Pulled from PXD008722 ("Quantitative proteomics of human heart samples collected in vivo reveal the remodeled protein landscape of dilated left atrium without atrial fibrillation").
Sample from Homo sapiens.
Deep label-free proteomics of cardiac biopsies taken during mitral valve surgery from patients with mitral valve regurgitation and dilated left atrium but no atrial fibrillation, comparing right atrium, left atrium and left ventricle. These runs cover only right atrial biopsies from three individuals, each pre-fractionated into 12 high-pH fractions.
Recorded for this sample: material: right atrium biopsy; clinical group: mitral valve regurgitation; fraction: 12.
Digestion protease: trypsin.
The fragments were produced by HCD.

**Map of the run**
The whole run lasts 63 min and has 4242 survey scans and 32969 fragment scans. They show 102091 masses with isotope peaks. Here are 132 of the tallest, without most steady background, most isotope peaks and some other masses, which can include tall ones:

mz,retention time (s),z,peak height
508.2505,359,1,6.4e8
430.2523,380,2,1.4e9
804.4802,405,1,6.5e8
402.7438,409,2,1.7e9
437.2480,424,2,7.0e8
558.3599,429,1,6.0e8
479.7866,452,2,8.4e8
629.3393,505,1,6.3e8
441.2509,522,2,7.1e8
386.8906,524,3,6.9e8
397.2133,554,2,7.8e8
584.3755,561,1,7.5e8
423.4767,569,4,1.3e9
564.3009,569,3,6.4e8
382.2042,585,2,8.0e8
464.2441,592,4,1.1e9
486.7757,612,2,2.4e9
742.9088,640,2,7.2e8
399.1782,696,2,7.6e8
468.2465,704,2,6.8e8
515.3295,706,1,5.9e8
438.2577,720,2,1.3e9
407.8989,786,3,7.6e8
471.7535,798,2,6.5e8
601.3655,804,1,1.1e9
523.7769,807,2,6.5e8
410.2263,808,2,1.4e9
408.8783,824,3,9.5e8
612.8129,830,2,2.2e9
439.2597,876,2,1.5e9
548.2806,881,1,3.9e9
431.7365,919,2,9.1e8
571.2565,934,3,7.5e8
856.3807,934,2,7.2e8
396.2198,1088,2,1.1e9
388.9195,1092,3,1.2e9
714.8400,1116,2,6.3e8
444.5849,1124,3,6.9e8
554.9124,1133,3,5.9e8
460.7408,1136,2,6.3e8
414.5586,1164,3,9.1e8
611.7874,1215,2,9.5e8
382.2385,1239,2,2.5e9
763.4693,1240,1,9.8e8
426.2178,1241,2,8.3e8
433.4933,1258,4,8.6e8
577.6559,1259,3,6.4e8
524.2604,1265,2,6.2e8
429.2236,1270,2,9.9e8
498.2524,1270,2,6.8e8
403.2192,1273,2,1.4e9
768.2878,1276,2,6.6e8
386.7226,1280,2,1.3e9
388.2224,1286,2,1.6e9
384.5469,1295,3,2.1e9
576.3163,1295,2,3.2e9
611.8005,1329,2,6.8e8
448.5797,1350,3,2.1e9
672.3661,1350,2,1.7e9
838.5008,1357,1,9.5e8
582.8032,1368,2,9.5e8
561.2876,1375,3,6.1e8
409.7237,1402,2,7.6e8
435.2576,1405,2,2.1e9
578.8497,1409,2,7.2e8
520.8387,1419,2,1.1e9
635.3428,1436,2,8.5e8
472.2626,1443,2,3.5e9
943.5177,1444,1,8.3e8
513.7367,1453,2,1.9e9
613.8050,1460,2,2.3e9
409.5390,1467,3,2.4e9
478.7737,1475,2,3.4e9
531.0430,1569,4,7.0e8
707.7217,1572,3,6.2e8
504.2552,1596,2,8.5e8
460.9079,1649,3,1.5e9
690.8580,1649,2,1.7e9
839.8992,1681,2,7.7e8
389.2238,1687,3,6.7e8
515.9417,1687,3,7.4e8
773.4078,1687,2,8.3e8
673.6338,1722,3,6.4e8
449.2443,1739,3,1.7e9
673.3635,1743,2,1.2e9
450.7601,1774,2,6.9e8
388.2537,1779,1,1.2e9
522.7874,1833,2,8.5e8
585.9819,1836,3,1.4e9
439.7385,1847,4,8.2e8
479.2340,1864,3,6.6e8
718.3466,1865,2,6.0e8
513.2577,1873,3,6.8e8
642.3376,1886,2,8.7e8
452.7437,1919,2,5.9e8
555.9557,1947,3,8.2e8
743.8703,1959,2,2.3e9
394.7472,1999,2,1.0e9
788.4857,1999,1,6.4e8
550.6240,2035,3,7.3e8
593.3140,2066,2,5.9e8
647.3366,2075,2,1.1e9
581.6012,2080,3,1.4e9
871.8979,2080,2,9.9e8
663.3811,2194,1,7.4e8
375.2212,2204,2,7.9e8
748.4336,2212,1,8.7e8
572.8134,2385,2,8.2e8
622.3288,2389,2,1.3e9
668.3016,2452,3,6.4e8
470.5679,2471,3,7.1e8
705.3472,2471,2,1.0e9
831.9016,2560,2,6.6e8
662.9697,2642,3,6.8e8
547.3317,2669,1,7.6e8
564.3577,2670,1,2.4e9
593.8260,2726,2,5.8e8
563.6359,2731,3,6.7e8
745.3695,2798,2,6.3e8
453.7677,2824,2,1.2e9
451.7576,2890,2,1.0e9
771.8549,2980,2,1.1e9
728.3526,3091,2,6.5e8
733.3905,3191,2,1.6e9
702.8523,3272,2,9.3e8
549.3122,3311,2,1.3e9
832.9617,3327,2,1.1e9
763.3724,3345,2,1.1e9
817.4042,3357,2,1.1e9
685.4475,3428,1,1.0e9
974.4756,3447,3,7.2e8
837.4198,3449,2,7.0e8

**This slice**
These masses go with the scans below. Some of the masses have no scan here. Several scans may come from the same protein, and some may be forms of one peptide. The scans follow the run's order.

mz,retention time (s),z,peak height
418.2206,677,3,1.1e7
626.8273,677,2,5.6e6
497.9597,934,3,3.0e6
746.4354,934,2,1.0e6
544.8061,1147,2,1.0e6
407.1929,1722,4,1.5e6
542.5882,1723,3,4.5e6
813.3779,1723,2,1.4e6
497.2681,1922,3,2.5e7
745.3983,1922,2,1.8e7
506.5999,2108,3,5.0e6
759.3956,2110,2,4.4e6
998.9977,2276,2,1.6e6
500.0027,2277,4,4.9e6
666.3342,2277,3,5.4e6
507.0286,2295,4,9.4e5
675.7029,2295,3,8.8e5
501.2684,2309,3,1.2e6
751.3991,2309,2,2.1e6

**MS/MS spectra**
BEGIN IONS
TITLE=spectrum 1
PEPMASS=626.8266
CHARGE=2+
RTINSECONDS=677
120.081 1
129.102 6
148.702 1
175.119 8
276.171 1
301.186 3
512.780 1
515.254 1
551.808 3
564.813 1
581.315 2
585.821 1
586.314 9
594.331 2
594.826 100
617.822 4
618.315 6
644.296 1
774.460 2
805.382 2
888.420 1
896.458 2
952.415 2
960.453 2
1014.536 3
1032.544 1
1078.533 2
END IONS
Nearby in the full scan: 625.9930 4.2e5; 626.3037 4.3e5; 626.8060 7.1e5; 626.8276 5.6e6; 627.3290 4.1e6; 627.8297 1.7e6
Candidates, best first: {"FKLREQM[Oxidation]ER": "90%"}
From: Medium-chain acyl-CoA ligase ACSF2, mitochondrial (ACSF2, Q96CM8)
Annotation:
* 175.12 = y_1
* 276.17 = b_2
* 1078.53 = b_8
* 515.25 = y_4-CH4SO
* 644.30 = y_5-CH4SO
* 960.45 = y_7-NH3
* 1014.54 = b_8-CH4SO
* 594.83 = precursor-CH4SO^2+
* 617.82 = precursor-H2O^2+
* 618.32 = precursor-NH3^2+
* 120.08 = imm. F

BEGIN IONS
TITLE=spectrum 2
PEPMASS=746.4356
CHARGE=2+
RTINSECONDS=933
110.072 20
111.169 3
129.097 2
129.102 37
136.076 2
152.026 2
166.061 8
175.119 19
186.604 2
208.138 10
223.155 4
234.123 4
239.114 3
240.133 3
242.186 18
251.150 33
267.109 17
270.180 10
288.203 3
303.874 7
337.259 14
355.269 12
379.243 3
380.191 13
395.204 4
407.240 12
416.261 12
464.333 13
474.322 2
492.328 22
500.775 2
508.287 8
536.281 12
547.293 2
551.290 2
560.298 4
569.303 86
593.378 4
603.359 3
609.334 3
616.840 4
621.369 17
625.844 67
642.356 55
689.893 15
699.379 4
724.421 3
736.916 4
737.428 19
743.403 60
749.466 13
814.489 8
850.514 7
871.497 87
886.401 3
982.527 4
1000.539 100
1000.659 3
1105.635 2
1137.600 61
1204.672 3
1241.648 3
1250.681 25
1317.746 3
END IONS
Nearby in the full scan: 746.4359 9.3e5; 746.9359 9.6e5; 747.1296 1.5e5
Candidates, best first: {"LKLHEKTPEQLR": "99%"}
From: Medium-chain acyl-CoA ligase ACSF2, mitochondrial (ACSF2, Q96CM8)
Annotation:
* 175.12 = y_1
* 288.20 = y_2
* 416.26 = y_3
* 642.36 = y_5
* 743.40 = y_6
* 871.50 = y_7
* 1000.54 = y_8
* 500.78 = y_8^2+
* 1137.60 = y_9
* 569.30 = y_9^2+
* 1250.68 = y_10
* 625.84 = y_10^2+
* 689.89 = y_11^2+
* 242.19 = b_2
* 355.27 = b_3
* 492.33 = b_4
* 621.37 = b_5
* 749.47 = b_6
* 850.51 = b_7
* 1204.67 = b_10
* 1317.75 = b_11
* 982.53 = y_8-H2O
* 560.30 = y_9-H2O^2+
* 616.84 = y_10-H2O^2+
* 337.26 = b_3-H2O
* 474.32 = b_4-H2O
* 603.36 = b_5-H2O
* 464.33 = a_4
* 593.38 = a_5
* 737.43 = precursor-H2O^2+
* 223.16 = internal LH-CO
* 239.11 = internal HE-CO
* 251.15 = internal LH
* 267.11 = internal HE
* 379.24 = internal KLH
* 380.19 = internal LHE
* 395.20 = internal HEK
* 508.29 = internal KLHE
* 110.07 = imm. H

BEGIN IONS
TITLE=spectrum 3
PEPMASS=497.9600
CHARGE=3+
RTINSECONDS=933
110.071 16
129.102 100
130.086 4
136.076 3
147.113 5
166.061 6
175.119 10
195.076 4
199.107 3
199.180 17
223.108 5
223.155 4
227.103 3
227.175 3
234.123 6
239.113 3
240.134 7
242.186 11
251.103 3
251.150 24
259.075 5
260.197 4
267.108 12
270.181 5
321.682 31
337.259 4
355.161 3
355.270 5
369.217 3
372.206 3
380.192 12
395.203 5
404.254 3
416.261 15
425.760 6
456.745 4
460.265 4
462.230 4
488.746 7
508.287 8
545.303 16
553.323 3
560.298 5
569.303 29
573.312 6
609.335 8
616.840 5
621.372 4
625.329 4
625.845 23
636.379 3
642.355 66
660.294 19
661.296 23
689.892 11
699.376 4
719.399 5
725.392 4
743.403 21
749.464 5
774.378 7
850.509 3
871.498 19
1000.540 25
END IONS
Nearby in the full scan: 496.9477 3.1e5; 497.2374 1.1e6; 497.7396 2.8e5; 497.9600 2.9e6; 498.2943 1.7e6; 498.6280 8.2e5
Same neutral mass as scan 2, at another charge and at about the same time. Shared peaks include scan 2's y_3, y_5, y_6, y_7, y_8, y_9^2+, y_10^2+ and y_11^2+.
Candidates, best first: {"LKLHEKTPEQLR": "99%"}
From: Medium-chain acyl-CoA ligase ACSF2, mitochondrial (ACSF2, Q96CM8)
Annotation:
* 175.12 = y_1
* 416.26 = y_3
* 545.30 = y_4
* 642.36 = y_5
* 321.68 = y_5^2+
* 743.40 = y_6
* 372.21 = y_6^2+
* 871.50 = y_7
* 1000.54 = y_8
* 569.30 = y_9^2+
* 625.85 = y_10^2+
* 689.89 = y_11^2+
* 460.27 = y_11^3+
* 242.19 = b_2
* 355.27 = b_3
* 621.37 = b_5
* 749.46 = b_6
* 850.51 = b_7
* 425.76 = b_7^2+
* 625.33 = y_5-NH3
* 725.39 = y_6-H2O
* 560.30 = y_9-H2O^2+
* 616.84 = y_10-H2O^2+
* 337.26 = b_3-H2O
* 199.11 = internal TP
* 223.16 = internal LH-CO
* 227.10 = internal PE
* 239.11 = internal HE-CO
* 251.15 = internal LH
* 267.11 = internal HE
* 355.16 = internal PEQ
* 380.19 = internal LHE
* 395.20 = internal HEK
* 508.29 = internal KLHE
* 110.07 = imm. H

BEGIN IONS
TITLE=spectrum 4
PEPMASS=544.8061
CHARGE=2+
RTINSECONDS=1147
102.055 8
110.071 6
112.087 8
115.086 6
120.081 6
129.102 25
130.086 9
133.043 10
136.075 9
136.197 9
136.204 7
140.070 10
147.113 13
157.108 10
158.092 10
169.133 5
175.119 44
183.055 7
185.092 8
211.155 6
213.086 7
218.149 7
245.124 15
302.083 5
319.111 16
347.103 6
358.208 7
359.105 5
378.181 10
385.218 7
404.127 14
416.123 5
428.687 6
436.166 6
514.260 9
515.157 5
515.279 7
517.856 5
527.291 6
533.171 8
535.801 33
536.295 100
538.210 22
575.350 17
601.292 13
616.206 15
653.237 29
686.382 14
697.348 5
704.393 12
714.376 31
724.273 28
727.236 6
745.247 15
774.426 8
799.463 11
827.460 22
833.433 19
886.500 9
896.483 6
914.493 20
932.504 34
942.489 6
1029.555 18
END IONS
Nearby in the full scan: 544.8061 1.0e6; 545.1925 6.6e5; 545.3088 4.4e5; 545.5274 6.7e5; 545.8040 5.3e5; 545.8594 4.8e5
Candidates, best first: {"RVEESILSR": "99%"}
From: Coiled-coil domain-containing protein 69 (CCDC69, A6NI79)
Annotation:
* 175.12 = y_1
* 575.35 = y_5
* 704.39 = y_6
* 833.43 = y_7
* 932.50 = y_8
* 385.22 = b_3
* 514.26 = b_4
* 601.29 = b_5
* 714.38 = b_6
* 827.46 = b_7
* 914.49 = b_8
* 157.11 = y_1-H2O
* 158.09 = y_1-NH3
* 245.12 = y_2-NH3
* 358.21 = y_3-NH3
* 686.38 = y_6-H2O
* 697.35 = b_6-NH3
* 896.48 = b_8-H2O
* 799.46 = a_7
* 886.50 = a_8
* 535.80 = precursor-H2O^2+
* 536.30 = precursor-NH3^2+
* 102.06 = imm. E
* 112.09 = imm. R-NH3

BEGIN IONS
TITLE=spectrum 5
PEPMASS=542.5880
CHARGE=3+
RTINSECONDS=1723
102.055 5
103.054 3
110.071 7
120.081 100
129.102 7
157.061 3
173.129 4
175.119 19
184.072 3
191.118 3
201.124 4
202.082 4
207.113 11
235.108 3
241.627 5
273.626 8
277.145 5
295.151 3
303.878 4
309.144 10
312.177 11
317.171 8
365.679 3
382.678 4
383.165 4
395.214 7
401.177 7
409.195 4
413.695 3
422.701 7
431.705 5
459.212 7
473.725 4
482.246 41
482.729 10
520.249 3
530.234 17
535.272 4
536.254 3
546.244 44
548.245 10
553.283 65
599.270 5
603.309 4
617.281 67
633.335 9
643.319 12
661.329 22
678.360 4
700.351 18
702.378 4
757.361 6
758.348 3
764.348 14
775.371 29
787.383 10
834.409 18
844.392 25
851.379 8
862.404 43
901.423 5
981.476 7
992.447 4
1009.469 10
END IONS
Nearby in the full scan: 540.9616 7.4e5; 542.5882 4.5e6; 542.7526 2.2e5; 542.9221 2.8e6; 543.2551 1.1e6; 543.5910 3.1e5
Candidates, best first: {"EDRFLNSFASM[Oxidation]HR": "99%"}
From: NADH dehydrogenase [ubiquinone] 1 alpha subcomplex subunit 9, mitochondrial (NDUFA9, Q16795)
Annotation:
* 175.12 = y_1
* 312.18 = y_2
* 459.21 = y_3
* 546.24 = y_4
* 273.63 = y_4^2+
* 617.28 = y_5
* 309.14 = y_5^2+
* 764.35 = y_6
* 382.68 = y_6^2+
* 851.38 = y_7
* 409.20 = y_10^3+
* 401.18 = b_3
* 548.25 = b_4
* 661.33 = b_5
* 775.37 = b_6
* 862.40 = b_7
* 431.71 = b_7^2+
* 1009.47 = b_8
* 295.15 = y_2-NH3
* 395.21 = y_3-CH4SO
* 482.25 = y_4-CH4SO
* 241.63 = y_4-CH4SO^2+
* 553.28 = y_5-CH4SO
* 599.27 = y_5-H2O
* 277.15 = y_5-CH4SO^2+
* 700.35 = y_6-CH4SO
* 787.38 = y_7-CH4SO
* 901.42 = y_8-CH4SO
* 383.17 = b_3-H2O
* 530.23 = b_4-H2O
* 643.32 = b_5-H2O
* 757.36 = b_6-H2O
* 758.35 = b_6-NH3
* 844.39 = b_7-H2O
* 422.70 = b_7-H2O^2+
* 992.45 = b_8-NH3
* 102.06 = a_1
* 520.25 = a_4
* 633.34 = a_5
* 834.41 = a_7
* 981.48 = a_8
* 184.07 = internal NS-H2O
* 202.08 = internal NS
* 207.11 = internal SF-CO
* 235.11 = internal SF
* 110.07 = imm. H
* 120.08 = imm. F

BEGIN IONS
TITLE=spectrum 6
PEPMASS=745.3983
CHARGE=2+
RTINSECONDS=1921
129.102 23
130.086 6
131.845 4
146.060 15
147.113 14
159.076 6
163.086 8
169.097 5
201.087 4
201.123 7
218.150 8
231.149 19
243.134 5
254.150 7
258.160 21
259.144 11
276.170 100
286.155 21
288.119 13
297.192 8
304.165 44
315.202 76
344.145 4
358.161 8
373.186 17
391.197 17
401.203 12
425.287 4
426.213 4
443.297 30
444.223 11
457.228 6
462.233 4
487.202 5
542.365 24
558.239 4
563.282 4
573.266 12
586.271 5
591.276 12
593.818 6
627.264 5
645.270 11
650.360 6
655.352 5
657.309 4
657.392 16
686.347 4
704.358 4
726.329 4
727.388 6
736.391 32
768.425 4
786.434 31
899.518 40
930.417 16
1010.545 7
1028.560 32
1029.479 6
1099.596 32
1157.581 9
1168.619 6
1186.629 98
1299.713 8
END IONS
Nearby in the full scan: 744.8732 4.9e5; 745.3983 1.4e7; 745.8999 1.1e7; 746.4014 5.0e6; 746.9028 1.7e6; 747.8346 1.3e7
Candidates, best first: {"W[Trp->Kynurenin]LSAEIEDVKPAK": "90%"}
From: NADH dehydrogenase [ubiquinone] 1 alpha subcomplex subunit 9, mitochondrial (NDUFA9, Q16795)
Annotation:
* 147.11 = y_1
* 218.15 = y_2
* 315.20 = y_3
* 443.30 = y_4
* 542.37 = y_5
* 657.39 = y_6
* 786.43 = y_7
* 899.52 = y_8
* 1028.56 = y_9
* 1099.60 = y_10
* 1186.63 = y_11
* 593.82 = y_11^2+
* 1299.71 = y_12
* 650.36 = y_12^2+
* 304.17 = b_2
* 391.20 = b_3
* 462.23 = b_4
* 591.28 = b_5
* 704.36 = b_6
* 129.10 = y_1-H2O
* 130.09 = y_1-NH3
* 201.12 = y_2-NH3
* 297.19 = y_3-H2O
* 425.29 = y_4-H2O
* 768.43 = y_7-H2O
* 1010.55 = y_9-H2O
* 1168.62 = y_11-H2O
* 286.16 = b_2-H2O
* 373.19 = b_3-H2O
* 444.22 = b_4-H2O
* 573.27 = b_5-H2O
* 686.35 = b_6-H2O
* 930.42 = b_8-H2O
* 1029.48 = b_9-H2O
* 1157.58 = b_10-H2O
* 163.09 = a_1
* 276.17 = a_2
* 563.28 = a_5
* 736.39 = precursor-H2O^2+
* 159.08 = internal SA
* 169.10 = internal PA
* 201.09 = internal AE
* 243.13 = internal EI
* 288.12 = internal SAE
* 344.15 = internal EDV
* 358.16 = internal IED
* 401.20 = internal LSAE
* 457.23 = internal IEDV
* 487.20 = internal EIED

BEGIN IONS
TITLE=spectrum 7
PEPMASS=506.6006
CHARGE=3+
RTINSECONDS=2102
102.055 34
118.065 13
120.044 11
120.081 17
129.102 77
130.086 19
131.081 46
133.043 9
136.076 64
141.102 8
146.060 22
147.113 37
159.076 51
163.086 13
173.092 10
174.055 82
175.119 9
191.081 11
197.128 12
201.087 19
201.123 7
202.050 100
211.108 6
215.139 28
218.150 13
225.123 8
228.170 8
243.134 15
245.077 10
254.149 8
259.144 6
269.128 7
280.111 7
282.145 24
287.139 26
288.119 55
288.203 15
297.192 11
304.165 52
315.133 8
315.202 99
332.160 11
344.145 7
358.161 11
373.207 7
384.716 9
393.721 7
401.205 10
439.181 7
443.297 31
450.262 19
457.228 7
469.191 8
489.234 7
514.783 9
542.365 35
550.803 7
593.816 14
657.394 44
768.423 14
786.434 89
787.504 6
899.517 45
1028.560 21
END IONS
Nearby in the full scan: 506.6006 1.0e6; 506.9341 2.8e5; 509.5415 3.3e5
Relative to scan 6, this peptide measures about 28.00 Da heavier. The peaks in common include scan 6's y_3, y_4, y_5, y_6, y_7, y_8, y_9 and y_11^2+. Shifted by that mass: that scan's b_2 to 332.16.
Candidates, best first: {"W[Dioxidation]LSAEIEDVKPAK": "90%"}
From: NADH dehydrogenase [ubiquinone] 1 alpha subcomplex subunit 9, mitochondrial (NDUFA9, Q16795)
Annotation:
* 147.11 = y_1
* 218.15 = y_2
* 315.20 = y_3
* 443.30 = y_4
* 542.37 = y_5
* 657.39 = y_6
* 786.43 = y_7
* 393.72 = y_7^2+
* 899.52 = y_8
* 450.26 = y_8^2+
* 1028.56 = y_9
* 514.78 = y_9^2+
* 593.82 = y_11^2+
* 332.16 = b_2
* 129.10 = y_1-H2O
* 130.09 = y_1-NH3
* 201.12 = y_2-NH3
* 297.19 = y_3-H2O
* 768.42 = y_7-H2O
* 384.72 = y_7-H2O^2+
* 191.08 = a_1
* 304.17 = a_2
* 288.12 = internal SAE
* 344.15 = internal EDV
* 358.16 = internal IED
* 401.21 = internal LSAE
* 457.23 = internal IEDV
* 102.06 = imm. E

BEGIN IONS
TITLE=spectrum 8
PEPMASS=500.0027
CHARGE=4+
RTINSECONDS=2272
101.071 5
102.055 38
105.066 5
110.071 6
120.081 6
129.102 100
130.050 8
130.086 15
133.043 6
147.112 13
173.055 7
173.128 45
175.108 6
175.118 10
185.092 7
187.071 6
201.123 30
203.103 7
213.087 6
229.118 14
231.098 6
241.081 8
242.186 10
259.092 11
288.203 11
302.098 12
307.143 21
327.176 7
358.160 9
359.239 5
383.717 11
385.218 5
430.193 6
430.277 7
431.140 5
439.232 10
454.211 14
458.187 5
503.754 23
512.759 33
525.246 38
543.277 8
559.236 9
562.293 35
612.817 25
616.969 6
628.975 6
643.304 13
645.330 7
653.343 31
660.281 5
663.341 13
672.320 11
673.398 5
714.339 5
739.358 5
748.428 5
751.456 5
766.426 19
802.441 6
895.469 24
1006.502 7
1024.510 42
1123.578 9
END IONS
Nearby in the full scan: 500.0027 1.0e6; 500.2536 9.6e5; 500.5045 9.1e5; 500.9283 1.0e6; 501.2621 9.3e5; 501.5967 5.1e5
Candidates, best first: {"LKDGEETTVEEIKAFC[Carbamidomethyl]K": "99%"}
From: Medium-chain acyl-CoA ligase ACSF2, mitochondrial (ACSF2, Q96CM8)
Annotation:
* 147.11 = y_1
* 307.14 = y_2
* 454.21 = y_3
* 525.25 = y_4
* 653.34 = y_5
* 327.18 = y_5^2+
* 766.43 = y_6
* 383.72 = y_6^2+
* 895.47 = y_7
* 1024.51 = y_8
* 512.76 = y_8^2+
* 1123.58 = y_9
* 562.29 = y_9^2+
* 612.82 = y_10^2+
* 663.34 = y_11^2+
* 242.19 = b_2
* 543.28 = b_5
* 672.32 = b_6
* 129.10 = y_1-H2O
* 130.09 = y_1-NH3
* 439.23 = y_7-H2O^2+
* 1006.50 = y_8-H2O
* 503.75 = y_8-H2O^2+
* 173.06 = internal DG
* 173.13 = internal TV-CO
* 175.11 = internal TT-CO
* 185.09 = internal TT-H2O
* 187.07 = internal GE
* 201.12 = internal TV
* 203.10 = internal TT
* 213.09 = internal ET-H2O
* 229.12 = internal VE
* 231.10 = internal ET
* 241.08 = internal EE-H2O
* 259.09 = internal EE
* 302.10 = internal DGE
* 358.16 = internal VEE
* 430.19 = internal KDGE
* 431.14 = internal DGEE
* 102.06 = imm. E
* 120.08 = imm. F
* 133.04 = imm. C(cam)

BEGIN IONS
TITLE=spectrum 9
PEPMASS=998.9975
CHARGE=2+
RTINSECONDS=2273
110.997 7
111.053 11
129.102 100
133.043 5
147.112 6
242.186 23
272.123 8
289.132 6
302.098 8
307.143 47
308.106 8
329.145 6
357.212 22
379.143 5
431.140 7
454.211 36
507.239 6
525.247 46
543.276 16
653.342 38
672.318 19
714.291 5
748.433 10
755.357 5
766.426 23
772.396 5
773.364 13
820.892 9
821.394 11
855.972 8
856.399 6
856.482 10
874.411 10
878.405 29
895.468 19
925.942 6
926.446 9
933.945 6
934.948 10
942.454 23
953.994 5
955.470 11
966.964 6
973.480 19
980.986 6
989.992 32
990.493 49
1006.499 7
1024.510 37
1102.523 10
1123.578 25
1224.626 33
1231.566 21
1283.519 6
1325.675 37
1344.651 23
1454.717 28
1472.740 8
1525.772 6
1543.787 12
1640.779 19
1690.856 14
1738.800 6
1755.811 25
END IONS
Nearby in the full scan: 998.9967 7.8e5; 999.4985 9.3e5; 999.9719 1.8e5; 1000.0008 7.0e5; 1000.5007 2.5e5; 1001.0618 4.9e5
The same neutral mass as scan 8, in a different charge state and at about the same time. Recurring here: that scan's y_2, y_3, y_4, y_5, y_6, y_7, y_8 and y_9.
Candidates, best first: {"LKDGEETTVEEIKAFC[Carbamidomethyl]K": "99%"}
From: Medium-chain acyl-CoA ligase ACSF2, mitochondrial (ACSF2, Q96CM8)
Annotation:
* 147.11 = y_1
* 307.14 = y_2
* 454.21 = y_3
* 525.25 = y_4
* 653.34 = y_5
* 766.43 = y_6
* 895.47 = y_7
* 1024.51 = y_8
* 1123.58 = y_9
* 1224.63 = y_10
* 1325.68 = y_11
* 1454.72 = y_12
* 1640.78 = y_14
* 820.89 = y_14^2+
* 1755.81 = y_15
* 878.41 = y_15^2+
* 942.45 = y_16^2+
* 242.19 = b_2
* 357.21 = b_3
* 543.28 = b_5
* 672.32 = b_6
* 773.36 = b_7
* 874.41 = b_8
* 973.48 = b_9
* 1102.52 = b_10
* 1231.57 = b_11
* 1344.65 = b_12
* 1472.74 = b_13
* 1543.79 = b_14
* 772.40 = b_14^2+
* 1690.86 = b_15
* 925.94 = b_16^2+
* 129.10 = y_1-H2O
* 289.13 = y_2-H2O
* 507.24 = y_4-H2O
* 1006.50 = y_8-H2O
* 933.95 = y_16-NH3^2+
* 755.36 = b_7-H2O
* 856.40 = b_8-H2O
* 955.47 = b_9-H2O
* 1525.77 = b_14-H2O
* 989.99 = precursor-H2O^2+
* 302.10 = internal DGE
* 308.11 = internal FC[Carbamidomethyl]
* 379.14 = internal AFC[Carbamidomethyl]
* 431.14 = internal DGEE
* 133.04 = imm. C(cam)
* 821.39 = y_14^2+ 13C
* 926.45 = b_16^2+ 13C
* 990.49 = precursor-H2O^2+ 13C

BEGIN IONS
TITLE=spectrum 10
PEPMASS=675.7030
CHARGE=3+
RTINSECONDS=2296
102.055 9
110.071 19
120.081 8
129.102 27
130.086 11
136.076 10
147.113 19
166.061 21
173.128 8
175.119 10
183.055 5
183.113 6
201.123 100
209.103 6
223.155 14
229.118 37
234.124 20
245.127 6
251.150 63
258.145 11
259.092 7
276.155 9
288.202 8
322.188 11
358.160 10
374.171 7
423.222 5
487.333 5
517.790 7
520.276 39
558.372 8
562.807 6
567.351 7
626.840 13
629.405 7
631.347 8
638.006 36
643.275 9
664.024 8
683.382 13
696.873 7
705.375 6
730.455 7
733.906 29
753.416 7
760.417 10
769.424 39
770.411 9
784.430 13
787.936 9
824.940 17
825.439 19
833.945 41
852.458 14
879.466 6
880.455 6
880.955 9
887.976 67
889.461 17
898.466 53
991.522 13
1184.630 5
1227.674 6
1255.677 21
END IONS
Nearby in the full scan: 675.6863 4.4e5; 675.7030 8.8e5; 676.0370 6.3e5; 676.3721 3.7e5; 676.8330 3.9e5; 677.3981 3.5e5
Candidates, best first: {"LHAEAIKRDPNLFPFEK": "98%"}
From: Large ribosomal subunit protein mL40 (MRPL40, Q9NQ50)
Annotation:
* 147.11 = y_1
* 276.16 = y_2
* 423.22 = y_3
* 520.28 = y_4
* 991.52 = y_8
* 787.94 = y_13^2+
* 852.46 = y_14^2+
* 887.98 = y_15^2+
* 638.01 = y_16^3+
* 251.15 = b_2
* 322.19 = b_3
* 517.79 = b_9^2+
* 753.42 = b_13^2+
* 129.10 = y_1-H2O
* 130.09 = y_1-NH3
* 258.15 = y_2-H2O
* 879.47 = y_15-NH3^2+
* 223.16 = a_2
* 374.17 = internal PFE
* 102.06 = imm. E
* 110.07 = imm. H
* 120.08 = imm. F

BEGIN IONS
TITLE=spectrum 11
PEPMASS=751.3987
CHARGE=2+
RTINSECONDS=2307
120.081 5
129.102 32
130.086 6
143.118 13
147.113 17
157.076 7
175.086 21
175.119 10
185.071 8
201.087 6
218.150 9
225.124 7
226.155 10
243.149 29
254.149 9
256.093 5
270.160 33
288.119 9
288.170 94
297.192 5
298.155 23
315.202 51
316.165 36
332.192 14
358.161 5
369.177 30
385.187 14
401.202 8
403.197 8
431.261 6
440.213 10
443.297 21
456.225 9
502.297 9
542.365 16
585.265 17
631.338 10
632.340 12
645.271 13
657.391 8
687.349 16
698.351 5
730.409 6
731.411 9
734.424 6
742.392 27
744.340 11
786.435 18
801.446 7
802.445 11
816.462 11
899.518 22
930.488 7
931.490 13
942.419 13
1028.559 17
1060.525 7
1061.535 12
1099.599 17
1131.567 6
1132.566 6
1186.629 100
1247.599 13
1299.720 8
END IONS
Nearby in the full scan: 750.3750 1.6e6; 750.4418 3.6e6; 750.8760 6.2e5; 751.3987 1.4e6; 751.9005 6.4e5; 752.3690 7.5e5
Relative to scan 6, the neutral mass is about 12.00 Da heavier. Recurring here: that scan's y_5, y_6, y_7, y_8, y_9, y_10, y_11 and y_12. Shifted by that mass: scan 6's b_2 to 316.17, b_3 to 403.20.
Candidates, best first: {"W[Oxidation]LSAEIEDVKPAK": "90%"}
From: NADH dehydrogenase [ubiquinone] 1 alpha subcomplex subunit 9, mitochondrial (NDUFA9, Q16795)
Annotation:
* 147.11 = y_1
* 218.15 = y_2
* 315.20 = y_3
* 443.30 = y_4
* 542.37 = y_5
* 657.39 = y_6
* 786.44 = y_7
* 899.52 = y_8
* 1028.56 = y_9
* 1099.60 = y_10
* 1186.63 = y_11
* 1299.72 = y_12
* 316.17 = b_2
* 403.20 = b_3
* 129.10 = y_1-H2O
* 130.09 = y_1-NH3
* 297.19 = y_3-H2O
* 298.16 = b_2-H2O
* 385.19 = b_3-H2O
* 456.23 = b_4-H2O
* 585.27 = b_5-H2O
* 698.35 = b_6-H2O
* 942.42 = b_8-H2O
* 175.09 = a_1
* 288.17 = a_2
* 742.39 = precursor-H2O^2+
* 201.09 = internal AE
* 226.16 = internal KP
* 288.12 = internal SAE
* 358.16 = internal IED
* 401.20 = internal LSAE

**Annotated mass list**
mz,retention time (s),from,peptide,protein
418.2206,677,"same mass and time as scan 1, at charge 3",FKLREQM[Oxidation]ER,ACSF2
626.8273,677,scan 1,FKLREQM[Oxidation]ER,ACSF2
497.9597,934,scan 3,LKLHEKTPEQLR,ACSF2
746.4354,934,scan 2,LKLHEKTPEQLR,ACSF2
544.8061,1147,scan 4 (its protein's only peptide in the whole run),RVEESILSR,CCDC69 (rests on one peptide)
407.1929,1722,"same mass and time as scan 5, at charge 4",EDRFLNSFASM[Oxidation]HR,NDUFA9
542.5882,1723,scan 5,EDRFLNSFASM[Oxidation]HR,NDUFA9
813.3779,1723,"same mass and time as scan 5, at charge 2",EDRFLNSFASM[Oxidation]HR,NDUFA9
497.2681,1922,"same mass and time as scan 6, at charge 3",W[Trp->Kynurenin]LSAEIEDVKPAK,NDUFA9
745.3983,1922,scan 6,W[Trp->Kynurenin]LSAEIEDVKPAK,NDUFA9
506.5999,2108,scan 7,W[Dioxidation]LSAEIEDVKPAK,NDUFA9
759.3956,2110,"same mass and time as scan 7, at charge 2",W[Dioxidation]LSAEIEDVKPAK,NDUFA9
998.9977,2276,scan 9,LKDGEETTVEEIKAFC[Carbamidomethyl]K,ACSF2
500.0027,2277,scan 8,LKDGEETTVEEIKAFC[Carbamidomethyl]K,ACSF2
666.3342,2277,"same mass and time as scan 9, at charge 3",LKDGEETTVEEIKAFC[Carbamidomethyl]K,ACSF2
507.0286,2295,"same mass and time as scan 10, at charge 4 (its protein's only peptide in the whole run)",LHAEAIKRDPNLFPFEK,MRPL40 (rests on one peptide)
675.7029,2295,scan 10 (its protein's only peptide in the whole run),LHAEAIKRDPNLFPFEK,MRPL40 (rests on one peptide)
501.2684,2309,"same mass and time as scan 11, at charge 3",W[Oxidation]LSAEIEDVKPAK,NDUFA9
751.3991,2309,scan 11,W[Oxidation]LSAEIEDVKPAK,NDUFA9

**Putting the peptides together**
- Scans 1, 2, 3, 8 and 9: 3 peptides of Medium-chain acyl-CoA ligase ACSF2, mitochondrial (ACSF2, Q96CM8). These scans cover residues 291-302, 558-574 and 603-611 of its 615 residues.
- Scans 5, 6, 7 and 11: 2 peptides of NADH dehydrogenase [ubiquinone] 1 alpha subcomplex subunit 9, mitochondrial (NDUFA9, Q16795). These scans cover residues 210-222 and 361-373 of its 377 residues.